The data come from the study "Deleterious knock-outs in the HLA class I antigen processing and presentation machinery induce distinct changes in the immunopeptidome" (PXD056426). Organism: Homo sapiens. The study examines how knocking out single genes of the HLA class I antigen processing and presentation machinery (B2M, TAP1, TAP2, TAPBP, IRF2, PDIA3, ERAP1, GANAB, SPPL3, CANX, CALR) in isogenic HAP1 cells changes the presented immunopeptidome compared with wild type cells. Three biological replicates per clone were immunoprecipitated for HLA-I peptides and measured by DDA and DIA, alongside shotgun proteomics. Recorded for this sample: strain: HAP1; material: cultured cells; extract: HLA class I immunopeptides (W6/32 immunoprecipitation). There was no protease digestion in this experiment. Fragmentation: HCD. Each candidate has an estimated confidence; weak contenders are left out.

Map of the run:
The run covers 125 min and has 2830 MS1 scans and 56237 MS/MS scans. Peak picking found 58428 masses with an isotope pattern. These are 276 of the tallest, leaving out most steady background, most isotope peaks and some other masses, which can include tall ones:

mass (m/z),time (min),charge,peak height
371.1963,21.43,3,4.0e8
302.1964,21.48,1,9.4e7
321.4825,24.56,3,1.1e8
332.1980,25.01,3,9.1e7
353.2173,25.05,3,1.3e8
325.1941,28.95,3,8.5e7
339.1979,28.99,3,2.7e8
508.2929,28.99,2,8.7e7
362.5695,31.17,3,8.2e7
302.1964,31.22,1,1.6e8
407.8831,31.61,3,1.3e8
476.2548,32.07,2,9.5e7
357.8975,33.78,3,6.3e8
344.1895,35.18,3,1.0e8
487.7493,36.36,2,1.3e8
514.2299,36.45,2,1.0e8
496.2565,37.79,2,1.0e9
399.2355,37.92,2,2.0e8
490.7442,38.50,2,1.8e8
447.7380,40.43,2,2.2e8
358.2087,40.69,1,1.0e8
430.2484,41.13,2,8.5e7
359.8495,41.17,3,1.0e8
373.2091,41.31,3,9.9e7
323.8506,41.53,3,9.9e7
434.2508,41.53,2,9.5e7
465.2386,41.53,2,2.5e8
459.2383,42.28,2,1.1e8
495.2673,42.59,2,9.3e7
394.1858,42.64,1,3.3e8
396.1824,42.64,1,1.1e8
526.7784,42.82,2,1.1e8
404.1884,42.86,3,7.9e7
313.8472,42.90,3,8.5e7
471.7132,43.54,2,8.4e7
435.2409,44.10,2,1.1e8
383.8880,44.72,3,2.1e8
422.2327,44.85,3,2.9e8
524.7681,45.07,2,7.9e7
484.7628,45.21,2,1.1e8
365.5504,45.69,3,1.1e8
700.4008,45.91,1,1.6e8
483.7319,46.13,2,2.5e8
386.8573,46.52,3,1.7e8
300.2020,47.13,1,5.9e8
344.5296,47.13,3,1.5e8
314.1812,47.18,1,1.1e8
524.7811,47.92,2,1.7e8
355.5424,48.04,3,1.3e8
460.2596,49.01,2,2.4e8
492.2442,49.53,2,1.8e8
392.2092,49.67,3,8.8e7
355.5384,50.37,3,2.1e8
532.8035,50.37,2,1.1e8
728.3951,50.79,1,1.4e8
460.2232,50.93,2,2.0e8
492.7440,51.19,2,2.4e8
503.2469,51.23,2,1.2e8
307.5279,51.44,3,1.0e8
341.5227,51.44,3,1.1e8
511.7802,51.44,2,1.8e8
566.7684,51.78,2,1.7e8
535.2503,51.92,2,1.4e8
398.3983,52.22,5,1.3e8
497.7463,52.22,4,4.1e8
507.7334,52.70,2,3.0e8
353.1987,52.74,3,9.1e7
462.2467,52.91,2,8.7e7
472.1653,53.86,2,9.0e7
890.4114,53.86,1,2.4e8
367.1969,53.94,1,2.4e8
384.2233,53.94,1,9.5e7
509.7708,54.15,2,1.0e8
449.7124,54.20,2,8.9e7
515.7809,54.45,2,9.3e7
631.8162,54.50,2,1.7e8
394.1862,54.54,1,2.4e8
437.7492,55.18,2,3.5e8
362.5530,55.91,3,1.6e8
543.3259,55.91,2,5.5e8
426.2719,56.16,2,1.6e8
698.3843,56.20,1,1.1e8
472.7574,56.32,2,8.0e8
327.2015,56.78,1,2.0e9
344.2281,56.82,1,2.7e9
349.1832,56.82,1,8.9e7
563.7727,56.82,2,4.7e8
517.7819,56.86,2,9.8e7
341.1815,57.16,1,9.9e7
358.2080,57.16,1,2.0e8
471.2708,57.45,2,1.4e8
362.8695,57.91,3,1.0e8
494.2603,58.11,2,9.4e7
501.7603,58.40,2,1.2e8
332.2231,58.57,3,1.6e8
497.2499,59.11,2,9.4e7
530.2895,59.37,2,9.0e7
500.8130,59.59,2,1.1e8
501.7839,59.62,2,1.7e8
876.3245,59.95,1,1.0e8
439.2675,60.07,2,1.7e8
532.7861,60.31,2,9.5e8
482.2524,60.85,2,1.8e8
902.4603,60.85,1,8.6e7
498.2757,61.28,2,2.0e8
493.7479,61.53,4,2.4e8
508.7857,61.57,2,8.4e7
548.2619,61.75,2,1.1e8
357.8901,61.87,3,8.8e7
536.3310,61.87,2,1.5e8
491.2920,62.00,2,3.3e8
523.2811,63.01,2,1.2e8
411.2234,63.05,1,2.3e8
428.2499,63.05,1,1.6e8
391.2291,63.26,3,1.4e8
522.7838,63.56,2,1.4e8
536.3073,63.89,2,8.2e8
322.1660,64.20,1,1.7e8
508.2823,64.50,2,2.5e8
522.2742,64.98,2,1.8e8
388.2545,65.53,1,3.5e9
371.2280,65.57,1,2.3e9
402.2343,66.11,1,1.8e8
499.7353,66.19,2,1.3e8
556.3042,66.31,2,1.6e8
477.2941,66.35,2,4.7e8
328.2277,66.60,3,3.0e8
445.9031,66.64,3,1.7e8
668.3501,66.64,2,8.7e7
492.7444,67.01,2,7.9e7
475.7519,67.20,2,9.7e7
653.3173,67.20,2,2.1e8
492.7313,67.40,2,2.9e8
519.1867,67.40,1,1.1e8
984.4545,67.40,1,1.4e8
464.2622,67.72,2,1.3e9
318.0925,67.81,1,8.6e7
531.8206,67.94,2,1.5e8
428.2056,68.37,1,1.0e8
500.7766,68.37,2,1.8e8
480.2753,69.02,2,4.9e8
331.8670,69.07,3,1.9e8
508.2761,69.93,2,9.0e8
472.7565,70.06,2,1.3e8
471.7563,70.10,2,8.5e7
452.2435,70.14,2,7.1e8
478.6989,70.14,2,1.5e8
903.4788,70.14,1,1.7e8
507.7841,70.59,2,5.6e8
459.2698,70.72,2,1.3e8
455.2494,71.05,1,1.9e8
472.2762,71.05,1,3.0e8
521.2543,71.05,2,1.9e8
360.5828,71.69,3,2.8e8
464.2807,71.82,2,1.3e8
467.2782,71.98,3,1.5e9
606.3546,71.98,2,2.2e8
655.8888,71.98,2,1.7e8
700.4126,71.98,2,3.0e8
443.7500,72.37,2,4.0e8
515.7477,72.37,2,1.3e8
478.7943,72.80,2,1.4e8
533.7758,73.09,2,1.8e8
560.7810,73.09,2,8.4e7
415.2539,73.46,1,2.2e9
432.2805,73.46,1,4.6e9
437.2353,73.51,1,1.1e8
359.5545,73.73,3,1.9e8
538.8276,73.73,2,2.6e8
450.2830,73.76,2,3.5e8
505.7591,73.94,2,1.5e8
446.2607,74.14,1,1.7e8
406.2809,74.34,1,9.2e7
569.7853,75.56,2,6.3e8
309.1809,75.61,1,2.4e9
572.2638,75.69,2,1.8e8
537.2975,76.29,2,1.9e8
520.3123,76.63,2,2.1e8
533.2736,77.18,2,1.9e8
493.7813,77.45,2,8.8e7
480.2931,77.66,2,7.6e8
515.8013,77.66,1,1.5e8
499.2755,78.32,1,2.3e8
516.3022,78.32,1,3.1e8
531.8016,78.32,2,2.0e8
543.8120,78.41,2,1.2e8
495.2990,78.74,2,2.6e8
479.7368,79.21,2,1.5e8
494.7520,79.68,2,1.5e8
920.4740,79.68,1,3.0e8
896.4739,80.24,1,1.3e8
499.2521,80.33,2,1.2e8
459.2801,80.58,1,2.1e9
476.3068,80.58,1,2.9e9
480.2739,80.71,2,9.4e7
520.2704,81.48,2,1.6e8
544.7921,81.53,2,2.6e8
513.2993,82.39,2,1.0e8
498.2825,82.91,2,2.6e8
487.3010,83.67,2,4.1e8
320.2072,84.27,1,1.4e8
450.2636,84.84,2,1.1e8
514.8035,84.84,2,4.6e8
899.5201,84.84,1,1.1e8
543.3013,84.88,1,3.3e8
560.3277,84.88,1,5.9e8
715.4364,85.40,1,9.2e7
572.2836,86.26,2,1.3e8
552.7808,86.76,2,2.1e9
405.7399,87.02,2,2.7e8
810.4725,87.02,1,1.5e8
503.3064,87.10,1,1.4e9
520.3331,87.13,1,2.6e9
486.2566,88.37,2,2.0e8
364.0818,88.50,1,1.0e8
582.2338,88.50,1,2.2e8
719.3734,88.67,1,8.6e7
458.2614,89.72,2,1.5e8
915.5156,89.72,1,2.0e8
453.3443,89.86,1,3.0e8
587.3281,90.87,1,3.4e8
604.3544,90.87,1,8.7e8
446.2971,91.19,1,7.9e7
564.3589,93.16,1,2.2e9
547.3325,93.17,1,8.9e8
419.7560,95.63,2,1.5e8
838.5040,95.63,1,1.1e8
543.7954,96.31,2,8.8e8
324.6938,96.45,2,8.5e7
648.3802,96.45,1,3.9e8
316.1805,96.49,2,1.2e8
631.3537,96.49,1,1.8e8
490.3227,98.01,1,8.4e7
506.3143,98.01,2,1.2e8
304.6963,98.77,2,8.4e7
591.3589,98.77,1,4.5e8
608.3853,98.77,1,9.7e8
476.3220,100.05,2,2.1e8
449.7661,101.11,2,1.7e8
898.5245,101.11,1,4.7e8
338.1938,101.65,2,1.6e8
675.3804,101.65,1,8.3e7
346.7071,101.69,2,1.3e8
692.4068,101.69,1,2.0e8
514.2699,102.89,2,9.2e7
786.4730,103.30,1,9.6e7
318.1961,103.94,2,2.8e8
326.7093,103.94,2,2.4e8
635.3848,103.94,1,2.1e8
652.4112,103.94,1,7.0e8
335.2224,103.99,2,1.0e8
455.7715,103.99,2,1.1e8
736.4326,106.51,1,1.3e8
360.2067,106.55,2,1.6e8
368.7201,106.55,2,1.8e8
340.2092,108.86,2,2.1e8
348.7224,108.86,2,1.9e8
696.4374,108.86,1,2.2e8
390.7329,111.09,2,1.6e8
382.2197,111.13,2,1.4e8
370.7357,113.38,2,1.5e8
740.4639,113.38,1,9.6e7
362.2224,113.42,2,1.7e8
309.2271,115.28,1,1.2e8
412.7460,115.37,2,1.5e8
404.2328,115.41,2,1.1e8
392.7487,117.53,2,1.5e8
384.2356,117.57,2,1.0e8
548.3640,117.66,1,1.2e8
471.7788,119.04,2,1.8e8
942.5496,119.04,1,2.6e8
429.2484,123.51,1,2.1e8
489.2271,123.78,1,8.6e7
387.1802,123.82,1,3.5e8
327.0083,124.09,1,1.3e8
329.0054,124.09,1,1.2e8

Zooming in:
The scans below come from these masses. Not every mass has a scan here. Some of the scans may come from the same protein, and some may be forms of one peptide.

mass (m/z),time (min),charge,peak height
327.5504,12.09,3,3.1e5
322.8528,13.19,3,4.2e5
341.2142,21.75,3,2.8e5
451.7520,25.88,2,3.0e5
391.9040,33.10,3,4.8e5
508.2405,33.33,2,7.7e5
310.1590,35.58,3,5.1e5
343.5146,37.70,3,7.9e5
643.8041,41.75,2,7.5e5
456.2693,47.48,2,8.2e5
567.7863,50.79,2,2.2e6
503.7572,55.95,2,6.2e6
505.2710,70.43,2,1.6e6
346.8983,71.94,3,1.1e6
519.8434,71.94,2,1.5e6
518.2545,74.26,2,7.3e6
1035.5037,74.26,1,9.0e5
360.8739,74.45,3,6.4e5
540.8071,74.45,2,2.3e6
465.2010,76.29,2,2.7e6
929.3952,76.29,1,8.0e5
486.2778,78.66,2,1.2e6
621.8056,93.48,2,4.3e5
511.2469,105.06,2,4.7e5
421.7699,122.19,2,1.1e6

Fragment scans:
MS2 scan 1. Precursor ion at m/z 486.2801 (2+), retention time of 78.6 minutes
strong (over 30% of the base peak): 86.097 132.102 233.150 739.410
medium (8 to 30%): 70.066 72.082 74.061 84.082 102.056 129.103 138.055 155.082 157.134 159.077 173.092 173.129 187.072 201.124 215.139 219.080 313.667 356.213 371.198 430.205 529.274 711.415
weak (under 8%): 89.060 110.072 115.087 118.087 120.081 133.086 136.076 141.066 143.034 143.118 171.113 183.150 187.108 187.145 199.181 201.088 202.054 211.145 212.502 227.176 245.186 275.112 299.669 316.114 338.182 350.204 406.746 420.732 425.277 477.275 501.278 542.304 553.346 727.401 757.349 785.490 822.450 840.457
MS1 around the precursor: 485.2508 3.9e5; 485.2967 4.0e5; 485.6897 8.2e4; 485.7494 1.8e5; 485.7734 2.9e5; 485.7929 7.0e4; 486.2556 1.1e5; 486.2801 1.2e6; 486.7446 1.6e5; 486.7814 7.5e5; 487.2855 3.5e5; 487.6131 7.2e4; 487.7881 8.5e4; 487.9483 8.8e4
Fragment assignments: y1 (132.102), y2 (233.150), y7 (785.490), b2 (187.072), b4 (430.205), b5 (529.274), b6²⁺ (313.667), b7 (739.410), b8 (840.457), b8²⁺ (420.732), y2-H2O (215.139), y4-H2O (425.277), b8-H2O (822.450), a2 (159.077), a5 (501.278), a7 (711.415), parent-H2O²⁺ (477.275), PL-CO internal (183.150), PL internal (211.145), Imm-P (70.066), Imm-V (72.082), Imm-T (74.061), Imm-L/I (86.097), Imm-E (102.056)
Peptide: GESRVPLTL - 99%
Protein: Zinc finger and BTB domain-containing protein 2 (ZBTB2, Q8N680)

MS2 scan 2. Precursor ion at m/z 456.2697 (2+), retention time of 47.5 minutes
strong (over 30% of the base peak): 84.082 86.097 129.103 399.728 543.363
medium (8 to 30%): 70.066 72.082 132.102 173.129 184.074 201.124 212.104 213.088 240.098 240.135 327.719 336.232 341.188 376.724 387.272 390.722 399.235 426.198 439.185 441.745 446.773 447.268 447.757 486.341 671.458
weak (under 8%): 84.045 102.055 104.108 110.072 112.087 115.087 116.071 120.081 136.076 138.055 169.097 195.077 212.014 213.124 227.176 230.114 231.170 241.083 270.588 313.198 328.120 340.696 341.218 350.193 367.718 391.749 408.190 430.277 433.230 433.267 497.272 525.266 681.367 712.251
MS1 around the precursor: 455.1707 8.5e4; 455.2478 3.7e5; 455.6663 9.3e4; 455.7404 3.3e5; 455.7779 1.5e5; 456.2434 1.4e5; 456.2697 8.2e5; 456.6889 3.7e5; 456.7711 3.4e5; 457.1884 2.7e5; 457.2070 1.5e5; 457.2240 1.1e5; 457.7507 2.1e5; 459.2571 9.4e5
Fragment assignments: y1 (132.102), y2 (231.170), y3 (387.272), y4 (486.341), y5 (543.363), y6 (671.458), y6²⁺ (336.232), b2 (241.083), b4 (426.198), b5 (525.266), b6 (681.367), b6²⁺ (341.188), b7²⁺ (390.722), y6-NH3²⁺ (327.719), y7-H2O²⁺ (391.749), b4-H2O (408.190), a1 (84.045), a2 (213.088), a5 (497.272), parent-H2O²⁺ (447.268), parent-NH3²⁺ (447.757), GVR internal (313.198), Imm-V (72.082), Imm-K-NH3 (84.082), Imm-L/I (86.097), Imm-E (102.055), Imm-R-NH3 (112.087)
Peptide: (pyro)-QEKGVRVL - 99%
Protein: Actin-related protein 2 (ACTR2, P61160)

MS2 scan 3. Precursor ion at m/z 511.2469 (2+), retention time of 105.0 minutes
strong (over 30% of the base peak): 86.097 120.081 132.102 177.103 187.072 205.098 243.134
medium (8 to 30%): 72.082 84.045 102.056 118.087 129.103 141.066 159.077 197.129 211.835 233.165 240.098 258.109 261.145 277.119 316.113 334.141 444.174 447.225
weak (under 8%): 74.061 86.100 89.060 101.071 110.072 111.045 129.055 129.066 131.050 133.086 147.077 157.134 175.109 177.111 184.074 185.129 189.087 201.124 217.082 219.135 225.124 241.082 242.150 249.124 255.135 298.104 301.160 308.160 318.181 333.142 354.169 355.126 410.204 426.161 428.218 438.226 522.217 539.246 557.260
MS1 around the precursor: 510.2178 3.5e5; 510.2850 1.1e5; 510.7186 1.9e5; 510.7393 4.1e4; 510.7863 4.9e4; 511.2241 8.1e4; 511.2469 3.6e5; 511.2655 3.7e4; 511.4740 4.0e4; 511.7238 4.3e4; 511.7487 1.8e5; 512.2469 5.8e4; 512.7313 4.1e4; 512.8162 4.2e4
Fragment assignments: y1 (132.102), y2 (261.145), b2 (187.072), b3 (316.113), b4 (444.174), b5 (557.260), y2-H2O (243.134), y4-H2O (447.225), b3-H2O (298.104), b4-H2O (426.161), b5-H2O (539.246), a2 (159.077), GF-CO internal (177.103), GF internal (205.098), EQ-H2O internal (240.098), QI internal (242.150), FE-CO internal (249.124), EQ internal (258.109), FE internal (277.119), IGF internal (318.181), GFE internal (334.141), EQIG internal (428.218), Imm-E-H2O (84.045), Imm-L/I (86.097), Imm-Q (101.071), Imm-E (102.056), Imm-F (120.081)
Peptide: GEEQIGFEL - 99%
Protein: Ubiquitin carboxyl-terminal hydrolase 1 (USP1, O94782)

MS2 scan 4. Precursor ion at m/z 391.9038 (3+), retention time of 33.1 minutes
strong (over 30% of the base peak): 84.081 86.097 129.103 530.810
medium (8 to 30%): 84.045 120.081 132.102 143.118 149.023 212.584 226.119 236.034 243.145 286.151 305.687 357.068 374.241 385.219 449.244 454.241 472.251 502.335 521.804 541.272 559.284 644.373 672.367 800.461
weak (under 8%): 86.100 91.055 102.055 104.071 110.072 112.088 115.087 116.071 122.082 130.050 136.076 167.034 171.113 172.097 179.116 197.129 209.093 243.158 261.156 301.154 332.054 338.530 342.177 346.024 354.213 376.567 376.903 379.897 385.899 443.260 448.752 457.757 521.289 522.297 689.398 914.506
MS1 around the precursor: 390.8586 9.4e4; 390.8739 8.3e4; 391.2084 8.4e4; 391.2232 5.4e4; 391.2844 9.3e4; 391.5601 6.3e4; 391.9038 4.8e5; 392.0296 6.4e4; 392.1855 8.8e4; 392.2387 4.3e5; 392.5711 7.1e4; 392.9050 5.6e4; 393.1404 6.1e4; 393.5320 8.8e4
Fragment assignments: y1 (132.102), y3 (374.241), y4 (502.335), b2 (286.151), b3 (385.219), b4 (472.251), b5 (559.284), b6 (672.367), b7 (800.461), b8 (914.506), b8²⁺ (457.757), b9²⁺ (521.804), y4-NH3²⁺ (243.158), b4-H2O (454.241), b5-H2O (541.272), b8-H2O²⁺ (448.752), b8-NH3²⁺ (449.244), a6 (644.373), parent-H2O³⁺ (385.899), KN internal (243.145), SLKN internal (443.260), Imm-E-H2O (84.045), Imm-K-NH3 (84.081), Imm-L/I (86.097), Imm-E (102.055), Imm-R-NH3 (112.088)
Peptide: REVSSLKNKL - 99%
Protein: Myosin-9 (MYH9, P35579)

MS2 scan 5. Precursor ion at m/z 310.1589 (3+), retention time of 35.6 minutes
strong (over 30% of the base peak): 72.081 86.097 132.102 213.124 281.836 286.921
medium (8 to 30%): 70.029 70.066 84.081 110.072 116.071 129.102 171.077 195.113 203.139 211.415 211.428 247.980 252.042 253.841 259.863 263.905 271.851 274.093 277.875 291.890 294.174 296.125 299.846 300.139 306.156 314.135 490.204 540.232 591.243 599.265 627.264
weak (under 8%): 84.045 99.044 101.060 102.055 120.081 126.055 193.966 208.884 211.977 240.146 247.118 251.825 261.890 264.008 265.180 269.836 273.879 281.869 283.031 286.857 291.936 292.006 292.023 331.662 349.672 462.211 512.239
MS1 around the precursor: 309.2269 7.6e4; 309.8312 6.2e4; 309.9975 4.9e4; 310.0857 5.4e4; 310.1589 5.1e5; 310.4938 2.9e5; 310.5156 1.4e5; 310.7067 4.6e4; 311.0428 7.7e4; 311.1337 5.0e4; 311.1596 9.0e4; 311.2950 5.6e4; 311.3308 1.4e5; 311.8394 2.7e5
Fragment assignments: y1 (116.071), y2 (213.124), y2-H2O (195.113), Imm-P (70.066), Imm-V (72.081), Imm-E-H2O (84.045), Imm-E (102.055)
Peptide: TTPEVTSPP - 80%; or something else - 20%
Protein: Rab9 effector protein with kelch motifs (RABEPK, Q7Z6M1), if the peptide is right

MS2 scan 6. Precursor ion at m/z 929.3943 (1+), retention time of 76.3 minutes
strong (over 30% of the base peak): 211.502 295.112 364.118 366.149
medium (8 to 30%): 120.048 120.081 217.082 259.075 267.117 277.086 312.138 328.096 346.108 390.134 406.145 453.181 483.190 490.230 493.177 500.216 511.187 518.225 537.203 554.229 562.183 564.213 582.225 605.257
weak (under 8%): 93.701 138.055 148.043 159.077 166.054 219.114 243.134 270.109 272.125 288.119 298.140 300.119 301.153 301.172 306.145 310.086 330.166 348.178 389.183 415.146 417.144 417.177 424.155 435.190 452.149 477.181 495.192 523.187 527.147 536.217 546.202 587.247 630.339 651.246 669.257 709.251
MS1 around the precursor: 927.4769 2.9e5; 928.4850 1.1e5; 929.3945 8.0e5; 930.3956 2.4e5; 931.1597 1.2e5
Fragment assignments: y3 (348.178), b2 (217.082), b3 (364.118), b4 (511.187), b5 (582.225), b6 (669.257), y2-H2O (243.134), y3-H2O (330.166), b3-CH4SO (300.119), b4-H2O (493.177), b5-CH4SO (518.225), b5-H2O (564.213), b6-CH4SO (605.257), b6-H2O (651.246), a4 (483.190), a5 (554.229), ASE-H2O internal (270.109), ASE internal (288.119), FAS internal (306.145), M(ox)FA internal (366.149), EM(ox)F-H2O internal (406.145), EM(ox)F internal (424.155), FASE internal (435.190), M(ox)FAS internal (453.181), EM(ox)FA internal (495.192), Imm-F (120.081)
Peptide: SEM(ox)FASEL - 99%
Protein: TIMELESS-interacting protein (TIPIN, Q9BVW5)

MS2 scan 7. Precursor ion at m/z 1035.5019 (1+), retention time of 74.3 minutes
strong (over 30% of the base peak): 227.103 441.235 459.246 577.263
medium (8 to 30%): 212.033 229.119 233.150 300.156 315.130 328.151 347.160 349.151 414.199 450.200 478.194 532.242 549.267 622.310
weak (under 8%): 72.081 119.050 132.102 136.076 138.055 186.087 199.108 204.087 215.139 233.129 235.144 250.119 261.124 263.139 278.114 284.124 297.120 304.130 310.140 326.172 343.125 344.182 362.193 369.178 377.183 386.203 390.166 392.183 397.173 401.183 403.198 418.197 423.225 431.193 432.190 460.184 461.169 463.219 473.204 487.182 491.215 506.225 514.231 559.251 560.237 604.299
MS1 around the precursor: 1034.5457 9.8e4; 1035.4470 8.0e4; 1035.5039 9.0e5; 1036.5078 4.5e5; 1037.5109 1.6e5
Fragment assignments: y1 (132.102), y2 (233.150), y3 (362.193), y4 (459.246), y5 (622.310), b2 (229.119), b3 (300.156), b4 (414.199), b5 (577.263), y2-H2O (215.139), y3-H2O (344.182), y4-H2O (441.235), y5-H2O (604.299), b4-NH3 (397.173), b5-H2O (559.251), b5-NH3 (560.237), a4 (386.203), a5 (549.267), AN internal (186.087), PE-CO internal (199.108), PE internal (227.103), YP-CO internal (233.129), NY-CO internal (250.119), YP internal (261.124), NY internal (278.114), EAN-H2O internal (297.120), PET-H2O internal (310.140), EAN internal (315.130), PET internal (328.151), ANY internal (349.151), YPE internal (390.166), EANY internal (478.194), YPET internal (491.215), Imm-V (72.081), Imm-Y (136.076)
Peptide: VEANYPETL - 99%
Protein: SEC14-like protein 1 (SEC14L1, Q92503)

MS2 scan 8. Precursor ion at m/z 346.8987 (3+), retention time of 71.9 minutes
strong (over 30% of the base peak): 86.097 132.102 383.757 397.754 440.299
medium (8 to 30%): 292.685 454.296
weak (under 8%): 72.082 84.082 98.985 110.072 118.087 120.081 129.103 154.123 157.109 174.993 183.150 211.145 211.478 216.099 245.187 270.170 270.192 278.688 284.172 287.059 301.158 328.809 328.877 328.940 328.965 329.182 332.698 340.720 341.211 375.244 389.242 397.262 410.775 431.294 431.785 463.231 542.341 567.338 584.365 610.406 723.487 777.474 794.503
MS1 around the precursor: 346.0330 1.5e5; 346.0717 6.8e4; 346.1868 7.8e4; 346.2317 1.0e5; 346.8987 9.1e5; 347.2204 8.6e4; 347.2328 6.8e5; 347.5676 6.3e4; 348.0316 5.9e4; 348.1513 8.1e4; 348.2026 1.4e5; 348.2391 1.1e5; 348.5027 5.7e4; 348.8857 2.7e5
Fragment assignments: y1 (132.102), y2 (245.187), b2 (270.192), b5 (584.365), b5²⁺ (292.685), b6²⁺ (341.211), b7 (794.503), b7²⁺ (397.754), b8²⁺ (454.296), b5-NH3 (567.338), b5-NH3²⁺ (284.172), b6-NH3²⁺ (332.698), b7-NH3 (777.474), b7-NH3²⁺ (389.242), PL-CO internal (183.150), PL internal (211.145), Imm-L/I (86.097)
Peptide: RLASRPLLL - 99%
Protein: Prostaglandin F2 receptor negative regulator (PTGFRN, Q9P2B2)

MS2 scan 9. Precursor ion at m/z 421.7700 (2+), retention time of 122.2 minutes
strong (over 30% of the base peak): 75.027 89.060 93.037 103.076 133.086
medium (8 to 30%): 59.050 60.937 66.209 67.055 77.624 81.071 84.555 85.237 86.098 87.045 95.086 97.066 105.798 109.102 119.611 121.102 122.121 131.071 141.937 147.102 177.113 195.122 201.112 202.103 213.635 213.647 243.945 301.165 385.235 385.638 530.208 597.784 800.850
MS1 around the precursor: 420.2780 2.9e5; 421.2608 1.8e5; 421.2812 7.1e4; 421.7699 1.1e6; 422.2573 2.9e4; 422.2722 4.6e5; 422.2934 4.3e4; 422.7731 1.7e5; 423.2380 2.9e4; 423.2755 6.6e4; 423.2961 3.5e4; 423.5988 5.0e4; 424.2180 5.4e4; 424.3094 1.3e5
Fragment assignments: no ion series assigned
Peptide: unassigned

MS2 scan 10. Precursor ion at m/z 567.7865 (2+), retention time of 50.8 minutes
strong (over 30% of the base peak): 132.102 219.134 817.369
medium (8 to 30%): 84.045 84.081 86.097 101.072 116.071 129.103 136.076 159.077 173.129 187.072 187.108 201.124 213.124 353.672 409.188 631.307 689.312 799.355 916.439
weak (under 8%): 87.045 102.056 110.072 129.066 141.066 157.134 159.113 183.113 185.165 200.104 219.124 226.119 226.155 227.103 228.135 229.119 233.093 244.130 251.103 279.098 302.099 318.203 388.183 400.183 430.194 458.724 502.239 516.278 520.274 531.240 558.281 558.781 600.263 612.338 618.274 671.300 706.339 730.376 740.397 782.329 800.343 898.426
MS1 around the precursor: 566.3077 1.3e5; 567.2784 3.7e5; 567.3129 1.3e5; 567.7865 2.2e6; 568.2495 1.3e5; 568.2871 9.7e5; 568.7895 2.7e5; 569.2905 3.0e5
Fragment assignments: y1 (132.102), y2 (219.134), y3 (318.203), b2 (187.072), b3 (302.099), b4 (430.194), b5 (531.240), b6 (618.274), b7 (689.312), b8 (817.369), b8²⁺ (409.188), b9 (916.439), b9²⁺ (458.724), b10²⁺ (502.239), y2-H2O (201.124), b6-H2O (600.263), b7-H2O (671.300), b8-H2O (799.355), b8-NH3 (800.343), b8-H2O²⁺ (400.183), b9-H2O (898.426), a2 (159.077), parent-H2O²⁺ (558.781), VS-CO internal (159.113), VS internal (187.108), AQ internal (200.104), QV internal (228.135), DK internal (244.130), TSAQ internal (388.183), Imm-E-H2O (84.045), Imm-K-NH3 (84.081), Imm-L/I (86.097), Imm-Q (101.072), Imm-E (102.056)
Peptide: GEDKTSAQVSL - 99%
Protein: von Willebrand factor A domain-containing protein 5A (VWA5A, O00534)

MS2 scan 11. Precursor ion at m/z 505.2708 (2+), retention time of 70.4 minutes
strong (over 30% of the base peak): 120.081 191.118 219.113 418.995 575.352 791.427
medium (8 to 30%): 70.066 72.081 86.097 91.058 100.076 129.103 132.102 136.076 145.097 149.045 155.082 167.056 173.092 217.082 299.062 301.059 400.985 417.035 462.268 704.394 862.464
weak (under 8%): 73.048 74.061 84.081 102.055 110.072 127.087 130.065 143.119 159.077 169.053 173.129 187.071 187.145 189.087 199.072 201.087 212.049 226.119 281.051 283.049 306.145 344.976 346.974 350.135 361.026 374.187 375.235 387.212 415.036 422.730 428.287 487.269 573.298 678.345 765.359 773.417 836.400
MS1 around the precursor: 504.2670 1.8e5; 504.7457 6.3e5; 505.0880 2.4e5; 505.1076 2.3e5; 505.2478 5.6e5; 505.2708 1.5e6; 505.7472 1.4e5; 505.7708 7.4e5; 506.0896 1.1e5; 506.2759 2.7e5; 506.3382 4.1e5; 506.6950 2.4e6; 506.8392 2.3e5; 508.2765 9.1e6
Fragment assignments: y1 (132.102), y3 (375.235), y4 (462.268), y5 (575.352), y6 (704.394), y7 (791.427), y8 (862.464), b2 (219.113), b3 (306.145), y7-H2O (773.417), y7-H2O²⁺ (387.212), y8-H2O²⁺ (422.730), a2 (191.118), AS internal (159.077), SE-CO internal (189.087), SE-H2O internal (199.072), SE internal (217.082), Imm-L/I (86.097), Imm-E (102.055), Imm-F (120.081)
Peptide: FASELSRSL - 99%
Protein: TIMELESS-interacting protein (TIPIN, Q9BVW5)

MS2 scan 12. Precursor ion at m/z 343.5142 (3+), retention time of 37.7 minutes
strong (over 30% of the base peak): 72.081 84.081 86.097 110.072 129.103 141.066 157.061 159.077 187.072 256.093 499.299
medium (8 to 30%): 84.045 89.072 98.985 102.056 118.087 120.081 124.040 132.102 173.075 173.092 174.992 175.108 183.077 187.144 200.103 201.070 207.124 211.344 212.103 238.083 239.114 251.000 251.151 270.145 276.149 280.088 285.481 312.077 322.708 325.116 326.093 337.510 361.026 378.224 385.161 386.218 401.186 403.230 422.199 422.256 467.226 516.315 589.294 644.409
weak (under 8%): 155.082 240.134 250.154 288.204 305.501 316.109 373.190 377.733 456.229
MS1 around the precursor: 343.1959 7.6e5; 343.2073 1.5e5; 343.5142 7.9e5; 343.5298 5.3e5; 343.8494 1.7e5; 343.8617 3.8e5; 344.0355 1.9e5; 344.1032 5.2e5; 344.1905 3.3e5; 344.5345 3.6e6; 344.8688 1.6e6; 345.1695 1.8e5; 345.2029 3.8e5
Fragment assignments: y1 (118.087), y2 (175.108), b2 (239.114), b4 (467.226), b8²⁺ (456.229), parent-H2O³⁺ (337.510), Imm-V (72.081), Imm-L/I (86.097), Imm-H (110.072)
Peptide: HTLDHLHGV - 90%
Protein: Tetratricopeptide repeat protein 17 (TTC17, Q96AE7)

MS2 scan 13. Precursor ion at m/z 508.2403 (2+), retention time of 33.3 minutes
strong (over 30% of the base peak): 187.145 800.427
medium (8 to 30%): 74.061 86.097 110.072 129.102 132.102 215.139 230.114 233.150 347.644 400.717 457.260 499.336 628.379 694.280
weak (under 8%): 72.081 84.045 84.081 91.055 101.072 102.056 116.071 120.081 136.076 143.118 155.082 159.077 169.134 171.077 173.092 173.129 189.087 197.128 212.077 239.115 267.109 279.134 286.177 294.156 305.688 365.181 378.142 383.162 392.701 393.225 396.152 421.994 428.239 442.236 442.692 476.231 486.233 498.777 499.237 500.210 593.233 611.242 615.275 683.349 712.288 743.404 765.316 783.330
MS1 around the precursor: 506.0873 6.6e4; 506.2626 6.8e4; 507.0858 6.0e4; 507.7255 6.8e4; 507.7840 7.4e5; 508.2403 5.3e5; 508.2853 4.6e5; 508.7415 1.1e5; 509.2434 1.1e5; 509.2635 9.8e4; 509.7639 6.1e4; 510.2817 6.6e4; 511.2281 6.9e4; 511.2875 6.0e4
Fragment assignments: y1 (132.102), y2 (233.150), b2 (267.109), b3 (396.152), b5 (611.242), b6 (712.288), b7 (783.330), b8²⁺ (442.692), y2-H2O (215.139), y3-H2O (286.177), b3-H2O (378.142), b5-H2O (593.233), b6-H2O (694.280), b6-H2O²⁺ (347.644), b7-H2O (765.316), b7-H2O²⁺ (383.162), a2 (239.115), parent-H2O²⁺ (499.237), Imm-T (74.061), Imm-E-H2O (84.045), Imm-L/I (86.097), Imm-Q (101.072), Imm-E (102.056), Imm-H (110.072)
Peptide: HEESQTATL - 99%
Protein: Rab9 effector protein with kelch motifs (RABEPK, Q7Z6M1)
Probable co-eluting peptide: TLGDEPRKV, 2+, precursor 507.78. Ions: y4 (499.336), y5 (628.379), y6 (743.404), y7 (800.427)

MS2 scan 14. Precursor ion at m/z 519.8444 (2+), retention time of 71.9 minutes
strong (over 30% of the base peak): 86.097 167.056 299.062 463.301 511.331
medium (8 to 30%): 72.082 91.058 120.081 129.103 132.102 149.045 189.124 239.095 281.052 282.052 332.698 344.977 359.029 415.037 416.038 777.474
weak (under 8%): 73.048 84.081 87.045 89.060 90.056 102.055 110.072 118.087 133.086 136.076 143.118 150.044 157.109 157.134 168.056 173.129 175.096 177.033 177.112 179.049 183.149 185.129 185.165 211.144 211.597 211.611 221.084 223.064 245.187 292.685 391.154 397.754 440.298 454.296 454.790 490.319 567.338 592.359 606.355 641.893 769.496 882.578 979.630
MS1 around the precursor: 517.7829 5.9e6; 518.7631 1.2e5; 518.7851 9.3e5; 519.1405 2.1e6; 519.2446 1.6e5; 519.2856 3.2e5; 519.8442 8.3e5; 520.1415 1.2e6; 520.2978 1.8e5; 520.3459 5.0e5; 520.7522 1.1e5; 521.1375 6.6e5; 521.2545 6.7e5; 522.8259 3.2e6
Same neutral mass as scan 8, in a different charge state and at about the same time. Shared peaks include scan 8's b5²⁺, b7²⁺, b8²⁺, y1 and y2.
Fragment assignments: y1 (132.102), y2 (245.187), y7 (769.496), y8 (882.578), b5²⁺ (292.685), b7²⁺ (397.754), b8²⁺ (454.296), b5-NH3 (567.338), b6-NH3²⁺ (332.698), b7-NH3 (777.474), parent-NH3²⁺ (511.331), Imm-L/I (86.097)
Peptide: RLASRPLLL - 98%
Protein: Prostaglandin F2 receptor negative regulator (PTGFRN, Q9P2B2)

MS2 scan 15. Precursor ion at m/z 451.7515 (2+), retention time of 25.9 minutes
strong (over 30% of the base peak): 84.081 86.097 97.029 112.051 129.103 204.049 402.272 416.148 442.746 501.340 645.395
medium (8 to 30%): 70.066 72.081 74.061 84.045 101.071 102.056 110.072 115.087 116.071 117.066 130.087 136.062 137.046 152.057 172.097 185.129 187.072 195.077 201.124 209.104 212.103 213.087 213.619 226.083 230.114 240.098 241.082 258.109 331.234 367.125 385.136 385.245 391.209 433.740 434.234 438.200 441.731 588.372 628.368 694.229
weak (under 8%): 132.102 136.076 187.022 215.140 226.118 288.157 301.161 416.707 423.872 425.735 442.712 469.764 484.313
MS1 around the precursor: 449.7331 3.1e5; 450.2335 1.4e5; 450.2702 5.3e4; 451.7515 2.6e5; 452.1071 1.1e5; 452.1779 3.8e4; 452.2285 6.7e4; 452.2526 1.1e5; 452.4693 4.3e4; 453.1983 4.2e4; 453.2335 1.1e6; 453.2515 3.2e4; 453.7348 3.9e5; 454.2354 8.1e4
Fragment assignments: no ion series assigned
Peptide: unassigned

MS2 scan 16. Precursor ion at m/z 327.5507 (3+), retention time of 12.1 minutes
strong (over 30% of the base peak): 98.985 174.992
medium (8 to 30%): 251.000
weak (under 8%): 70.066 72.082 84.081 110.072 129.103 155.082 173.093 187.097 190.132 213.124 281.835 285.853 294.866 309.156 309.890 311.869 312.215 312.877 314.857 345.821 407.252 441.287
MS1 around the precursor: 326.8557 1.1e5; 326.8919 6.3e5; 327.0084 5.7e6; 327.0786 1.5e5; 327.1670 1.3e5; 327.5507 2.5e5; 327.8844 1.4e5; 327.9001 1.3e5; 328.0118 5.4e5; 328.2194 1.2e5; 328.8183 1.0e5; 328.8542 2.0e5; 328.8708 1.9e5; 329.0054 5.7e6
Fragment assignments: b3 (407.252), Imm-V (72.082), Imm-K-NH3 (84.081), Imm-H (110.072)
Peptide: RLHKVKTV - 60%; or something else - 40%
Protein: Trafficking protein particle complex subunit 12 (TRAPPC12, Q8WVT3), if the peptide is right

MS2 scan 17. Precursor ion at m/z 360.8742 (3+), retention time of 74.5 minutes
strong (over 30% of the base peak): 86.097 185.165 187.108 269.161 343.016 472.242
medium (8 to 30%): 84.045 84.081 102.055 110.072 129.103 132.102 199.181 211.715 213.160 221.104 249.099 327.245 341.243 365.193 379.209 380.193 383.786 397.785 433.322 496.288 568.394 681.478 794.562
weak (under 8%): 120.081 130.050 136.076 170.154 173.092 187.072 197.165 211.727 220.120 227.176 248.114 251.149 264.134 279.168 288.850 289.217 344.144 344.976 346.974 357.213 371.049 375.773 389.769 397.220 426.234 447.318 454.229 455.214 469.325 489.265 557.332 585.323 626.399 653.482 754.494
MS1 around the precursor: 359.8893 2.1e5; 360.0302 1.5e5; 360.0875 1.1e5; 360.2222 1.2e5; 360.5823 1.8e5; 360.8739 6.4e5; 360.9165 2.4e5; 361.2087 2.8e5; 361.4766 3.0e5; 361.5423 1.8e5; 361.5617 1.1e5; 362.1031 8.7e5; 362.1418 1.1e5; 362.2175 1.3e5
Fragment assignments: y1 (132.102), y2 (269.161), y3 (397.220), y4 (496.288), b3 (357.213), b4 (472.242), b5 (585.323), y2-H2O (251.149), y3-H2O (379.209), y3-NH3 (380.193), b4-H2O (454.229), b4-NH3 (455.214), a5 (557.332), LDD internal (344.144), VQH internal (365.193), Imm-Q-NH3 (84.045), Imm-K-NH3 (84.081), Imm-L/I (86.097), Imm-H (110.072)
Peptide: KLDDIVQHI - 99%
Protein: Sperm-associated antigen 5 (SPAG5, Q96R06)

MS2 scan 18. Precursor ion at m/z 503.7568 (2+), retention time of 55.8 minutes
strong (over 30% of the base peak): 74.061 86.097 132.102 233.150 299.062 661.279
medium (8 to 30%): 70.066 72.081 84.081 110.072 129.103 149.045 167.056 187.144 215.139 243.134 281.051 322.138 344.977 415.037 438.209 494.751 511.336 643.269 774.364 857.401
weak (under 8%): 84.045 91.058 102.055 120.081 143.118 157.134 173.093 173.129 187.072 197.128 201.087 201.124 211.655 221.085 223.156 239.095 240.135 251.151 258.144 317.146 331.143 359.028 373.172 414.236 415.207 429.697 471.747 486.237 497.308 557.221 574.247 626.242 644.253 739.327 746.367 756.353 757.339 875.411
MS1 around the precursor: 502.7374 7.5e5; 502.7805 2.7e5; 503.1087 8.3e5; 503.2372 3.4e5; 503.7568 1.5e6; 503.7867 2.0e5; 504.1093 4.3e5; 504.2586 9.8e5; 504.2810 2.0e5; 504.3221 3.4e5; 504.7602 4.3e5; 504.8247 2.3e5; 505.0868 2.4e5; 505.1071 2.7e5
Fragment assignments: y1 (132.102), y2 (233.150), b2 (258.144), b3 (373.172), b5 (574.247), b6 (661.279), b6²⁺ (331.143), b7 (774.364), b8 (875.411), b8²⁺ (438.209), y2-H2O (215.139), b2-H2O (240.135), b5-NH3 (557.221), b6-H2O (643.269), b6-NH3 (644.253), b6-H2O²⁺ (322.138), b7-H2O (756.353), b7-NH3 (757.339), b8-H2O (857.401), b8-NH3²⁺ (429.697), a7 (746.367), parent-H2O²⁺ (494.751), SL-CO internal (173.129), SL internal (201.124), Imm-T (74.061), Imm-E-H2O (84.045), Imm-K-NH3 (84.081), Imm-L/I (86.097), Imm-E (102.055)
Peptide: KEDSNSLTL - 99%
Protein: Rab9 effector protein with kelch motifs (RABEPK, Q7Z6M1)

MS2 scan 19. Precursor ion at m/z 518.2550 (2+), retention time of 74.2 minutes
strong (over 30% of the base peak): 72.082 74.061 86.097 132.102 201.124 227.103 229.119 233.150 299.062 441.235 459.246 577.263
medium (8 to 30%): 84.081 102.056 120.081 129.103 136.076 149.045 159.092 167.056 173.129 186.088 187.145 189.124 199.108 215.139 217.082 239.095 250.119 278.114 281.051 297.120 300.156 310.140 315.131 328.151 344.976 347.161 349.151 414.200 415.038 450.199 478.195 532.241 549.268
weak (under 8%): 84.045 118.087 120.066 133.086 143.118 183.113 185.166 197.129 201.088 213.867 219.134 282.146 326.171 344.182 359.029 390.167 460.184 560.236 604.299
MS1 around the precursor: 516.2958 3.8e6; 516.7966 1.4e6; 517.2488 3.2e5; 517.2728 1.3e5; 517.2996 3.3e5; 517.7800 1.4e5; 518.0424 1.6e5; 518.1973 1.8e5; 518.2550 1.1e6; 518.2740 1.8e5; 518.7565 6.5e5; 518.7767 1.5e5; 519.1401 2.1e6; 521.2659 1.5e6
Same neutral mass as scan 7, at another charge and at about the same time. Recurring here: scan 7's b2, b3, b4, b5, y1, y2 and y4.
Fragment assignments: y1 (132.102), y2 (233.150), y4 (459.246), b2 (229.119), b3 (300.156), b4 (414.200), b5 (577.263), y2-H2O (215.139), y3-H2O (344.182), y4-H2O (441.235), y5-H2O (604.299), b3-H2O (282.146), b5-NH3 (560.236), a2 (201.124), a5 (549.268), AN internal (186.088), PE-CO internal (199.108), EA internal (201.088), PE internal (227.103), NY-CO internal (250.119), NY internal (278.114), EAN-H2O internal (297.120), PET-H2O internal (310.140), EAN internal (315.131), PET internal (328.151), ANY internal (349.151), YPE internal (390.167), EANY internal (478.195), Imm-V (72.082), Imm-T (74.061), Imm-E-H2O (84.045), Imm-L/I (86.097), Imm-E (102.056), Imm-Y (136.076)
Peptide: VEANYPETL - 99%
Protein: SEC14-like protein 1 (SEC14L1, Q92503)

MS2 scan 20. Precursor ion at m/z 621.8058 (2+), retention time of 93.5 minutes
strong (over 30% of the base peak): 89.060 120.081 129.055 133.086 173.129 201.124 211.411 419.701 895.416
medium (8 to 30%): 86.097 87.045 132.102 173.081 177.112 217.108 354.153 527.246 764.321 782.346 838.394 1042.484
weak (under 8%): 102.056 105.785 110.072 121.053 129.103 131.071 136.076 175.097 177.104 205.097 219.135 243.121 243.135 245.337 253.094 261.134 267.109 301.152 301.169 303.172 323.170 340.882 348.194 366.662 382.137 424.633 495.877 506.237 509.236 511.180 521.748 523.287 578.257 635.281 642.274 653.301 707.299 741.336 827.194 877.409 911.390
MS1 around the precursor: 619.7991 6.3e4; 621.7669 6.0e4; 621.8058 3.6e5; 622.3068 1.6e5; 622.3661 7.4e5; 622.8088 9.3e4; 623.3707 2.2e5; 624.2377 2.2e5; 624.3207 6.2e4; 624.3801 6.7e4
Fragment assignments: y1 (132.102), y4 (527.246), y5 (642.274), y6 (741.336), y7 (838.394), y7²⁺ (419.701), y8 (895.416), y9 (1042.484), y9²⁺ (521.748), b2 (201.124), b3 (348.194), y2-H2O (243.135), y4-H2O (509.236), y8-H2O (877.409), a2 (173.129), FG-CO internal (177.104), FG internal (205.097), DH internal (253.094), HE internal (267.109), DHE internal (382.137), DHEE internal (511.180), PVDHE internal (578.257), PVDHEE internal (707.299), Imm-L/I (86.097), Imm-E (102.056), Imm-H (110.072), Imm-F (120.081)
Peptide: SLFGPVDHEEL - 99%
Protein: Cyclin-dependent kinase inhibitor 1C (CDKN1C, P49918)

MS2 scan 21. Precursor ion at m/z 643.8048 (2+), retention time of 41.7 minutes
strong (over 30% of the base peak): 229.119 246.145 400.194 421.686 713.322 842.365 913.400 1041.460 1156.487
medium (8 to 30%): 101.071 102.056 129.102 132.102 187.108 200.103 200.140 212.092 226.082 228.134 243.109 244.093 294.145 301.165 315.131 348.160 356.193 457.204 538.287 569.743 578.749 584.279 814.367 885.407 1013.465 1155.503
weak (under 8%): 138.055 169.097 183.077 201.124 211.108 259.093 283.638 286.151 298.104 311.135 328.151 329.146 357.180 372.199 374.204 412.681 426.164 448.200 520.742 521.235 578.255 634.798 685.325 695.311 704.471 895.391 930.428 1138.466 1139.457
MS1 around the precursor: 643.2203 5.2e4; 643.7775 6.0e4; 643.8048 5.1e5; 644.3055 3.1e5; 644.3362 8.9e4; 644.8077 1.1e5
Fragment assignments: y1 (132.102), y2 (246.145), y3 (374.204), b2 (286.151), b3 (400.194), b5 (584.279), b6 (713.322), b7 (842.365), b7²⁺ (421.686), b8 (913.400), b8²⁺ (457.204), b9 (1041.460), b9²⁺ (521.235), b10 (1155.503), b10²⁺ (578.255), y2-H2O (228.134), y2-NH3 (229.119), y3-H2O (356.193), y3-NH3 (357.180), b5-H2O²⁺ (283.638), b6-H2O (695.311), b6-H2O²⁺ (348.160), b7-H2O²⁺ (412.681), b8-H2O (895.391), b8-H2O²⁺ (448.200), b10-NH3 (1138.466), b10-NH3²⁺ (569.743), a3 (372.199), a6 (685.325), a7 (814.367), a8 (885.407), a9 (1013.465), parent-H2O²⁺ (634.798), AQ internal (200.103), EN-H2O internal (226.082), QN internal (243.109), EN internal (244.093), EE internal (259.093), EAQ-H2O internal (311.135), EAQ internal (329.146), Imm-Q (101.071), Imm-E (102.056)
Peptide: RENPSEEAQNL - 99%
Protein: Splicing factor 3A subunit 3 (SF3A3, Q12874)

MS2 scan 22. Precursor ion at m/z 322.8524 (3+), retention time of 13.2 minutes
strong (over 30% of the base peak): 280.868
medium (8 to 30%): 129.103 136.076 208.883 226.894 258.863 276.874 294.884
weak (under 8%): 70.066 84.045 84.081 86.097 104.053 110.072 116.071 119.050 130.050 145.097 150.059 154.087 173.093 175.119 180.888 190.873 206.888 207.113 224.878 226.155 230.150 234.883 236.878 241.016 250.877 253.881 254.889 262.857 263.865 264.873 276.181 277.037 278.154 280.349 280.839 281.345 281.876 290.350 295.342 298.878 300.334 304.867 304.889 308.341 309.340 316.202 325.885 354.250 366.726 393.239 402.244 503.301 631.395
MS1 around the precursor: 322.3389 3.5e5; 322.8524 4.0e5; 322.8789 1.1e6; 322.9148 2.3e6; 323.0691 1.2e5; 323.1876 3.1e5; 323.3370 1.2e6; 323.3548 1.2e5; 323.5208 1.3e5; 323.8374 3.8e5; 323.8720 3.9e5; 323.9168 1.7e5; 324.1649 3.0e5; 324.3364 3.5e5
Fragment assignments: y1 (150.059), y2 (278.154), y4 (503.301), y5 (631.395), y5²⁺ (316.202), y6²⁺ (366.726), y7²⁺ (402.244), y7-H2O²⁺ (393.239), a2 (207.113), Imm-P (70.066), Imm-K-NH3 (84.081), Imm-M (104.053), Imm-Y (136.076)
Peptide: YATKPKKM - 99%
Protein: Protein TALPID3 (KIAA0586, Q9BVV6)

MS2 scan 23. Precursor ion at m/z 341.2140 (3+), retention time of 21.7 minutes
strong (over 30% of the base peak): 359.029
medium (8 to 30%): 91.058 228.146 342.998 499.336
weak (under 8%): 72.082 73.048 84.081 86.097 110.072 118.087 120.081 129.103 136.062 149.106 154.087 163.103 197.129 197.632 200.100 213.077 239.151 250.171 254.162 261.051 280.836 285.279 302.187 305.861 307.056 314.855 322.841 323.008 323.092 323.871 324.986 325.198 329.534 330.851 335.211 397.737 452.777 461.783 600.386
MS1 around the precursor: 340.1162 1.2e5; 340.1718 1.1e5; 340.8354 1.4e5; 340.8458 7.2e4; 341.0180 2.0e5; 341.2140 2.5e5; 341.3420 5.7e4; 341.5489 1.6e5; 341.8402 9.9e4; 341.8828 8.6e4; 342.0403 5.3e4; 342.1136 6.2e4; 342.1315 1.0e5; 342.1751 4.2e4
Fragment assignments: y1 (118.087), y4 (499.336), y4²⁺ (250.171), y5 (600.386), b2 (228.146), b3 (325.198), b3²⁺ (163.103), b8²⁺ (452.777), parent-H2O³⁺ (335.211), Imm-V (72.082), Imm-K-NH3 (84.081)
Peptide: RAPPTPRKV - 99%
Protein: PHD finger protein 10 (PHF10, Q8WUB8)

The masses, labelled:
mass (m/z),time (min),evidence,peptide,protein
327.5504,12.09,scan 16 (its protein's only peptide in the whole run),RLHKVKTV (uncertain),"TRAPPC12, if the peptide is right (rests on one peptide)"
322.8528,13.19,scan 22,YATKPKKM,KIAA0586
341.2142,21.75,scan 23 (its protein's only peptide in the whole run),RAPPTPRKV,PHF10 (rests on one peptide)
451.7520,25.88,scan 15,unknown,-
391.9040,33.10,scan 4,REVSSLKNKL,MYH9
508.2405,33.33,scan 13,HEESQTATL,RABEPK
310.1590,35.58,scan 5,TTPEVTSPP (uncertain),"RABEPK, if the peptide is right"
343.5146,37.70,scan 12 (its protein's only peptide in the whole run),HTLDHLHGV,TTC17 (rests on one peptide)
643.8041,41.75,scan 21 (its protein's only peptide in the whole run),RENPSEEAQNL,SF3A3 (rests on one peptide)
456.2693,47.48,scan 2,(pyro)-QEKGVRVL,ACTR2
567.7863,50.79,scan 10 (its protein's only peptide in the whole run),GEDKTSAQVSL,VWA5A (rests on one peptide)
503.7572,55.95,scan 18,KEDSNSLTL,RABEPK
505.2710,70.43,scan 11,FASELSRSL,TIPIN
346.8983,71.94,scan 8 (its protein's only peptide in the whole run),RLASRPLLL,PTGFRN (rests on one peptide)
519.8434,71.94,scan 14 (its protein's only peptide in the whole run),RLASRPLLL,PTGFRN (rests on one peptide)
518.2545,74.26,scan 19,VEANYPETL,SEC14L1
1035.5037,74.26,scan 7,VEANYPETL,SEC14L1
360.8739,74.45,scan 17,KLDDIVQHI,SPAG5
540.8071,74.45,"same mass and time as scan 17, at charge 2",KLDDIVQHI,SPAG5
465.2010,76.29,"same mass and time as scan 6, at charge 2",SEM(ox)FASEL,TIPIN
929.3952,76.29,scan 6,SEM(ox)FASEL,TIPIN
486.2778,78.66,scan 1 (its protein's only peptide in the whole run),GESRVPLTL,ZBTB2 (rests on one peptide)
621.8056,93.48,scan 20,SLFGPVDHEEL,CDKN1C
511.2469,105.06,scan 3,GEEQIGFEL,USP1
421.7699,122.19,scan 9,unknown,-

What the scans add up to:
- Scans 6 and 11: 2 peptides of TIMELESS-interacting protein (TIPIN, Q9BVW5). These scans cover residues 184-195 of its 301 residues.
- Scans 13 and 18: 2 peptides of Rab9 effector protein with kelch motifs (RABEPK, Q7Z6M1). These scans cover residues 311-319 and 340-348 of its 372 residues. Scan 5 may belong here too.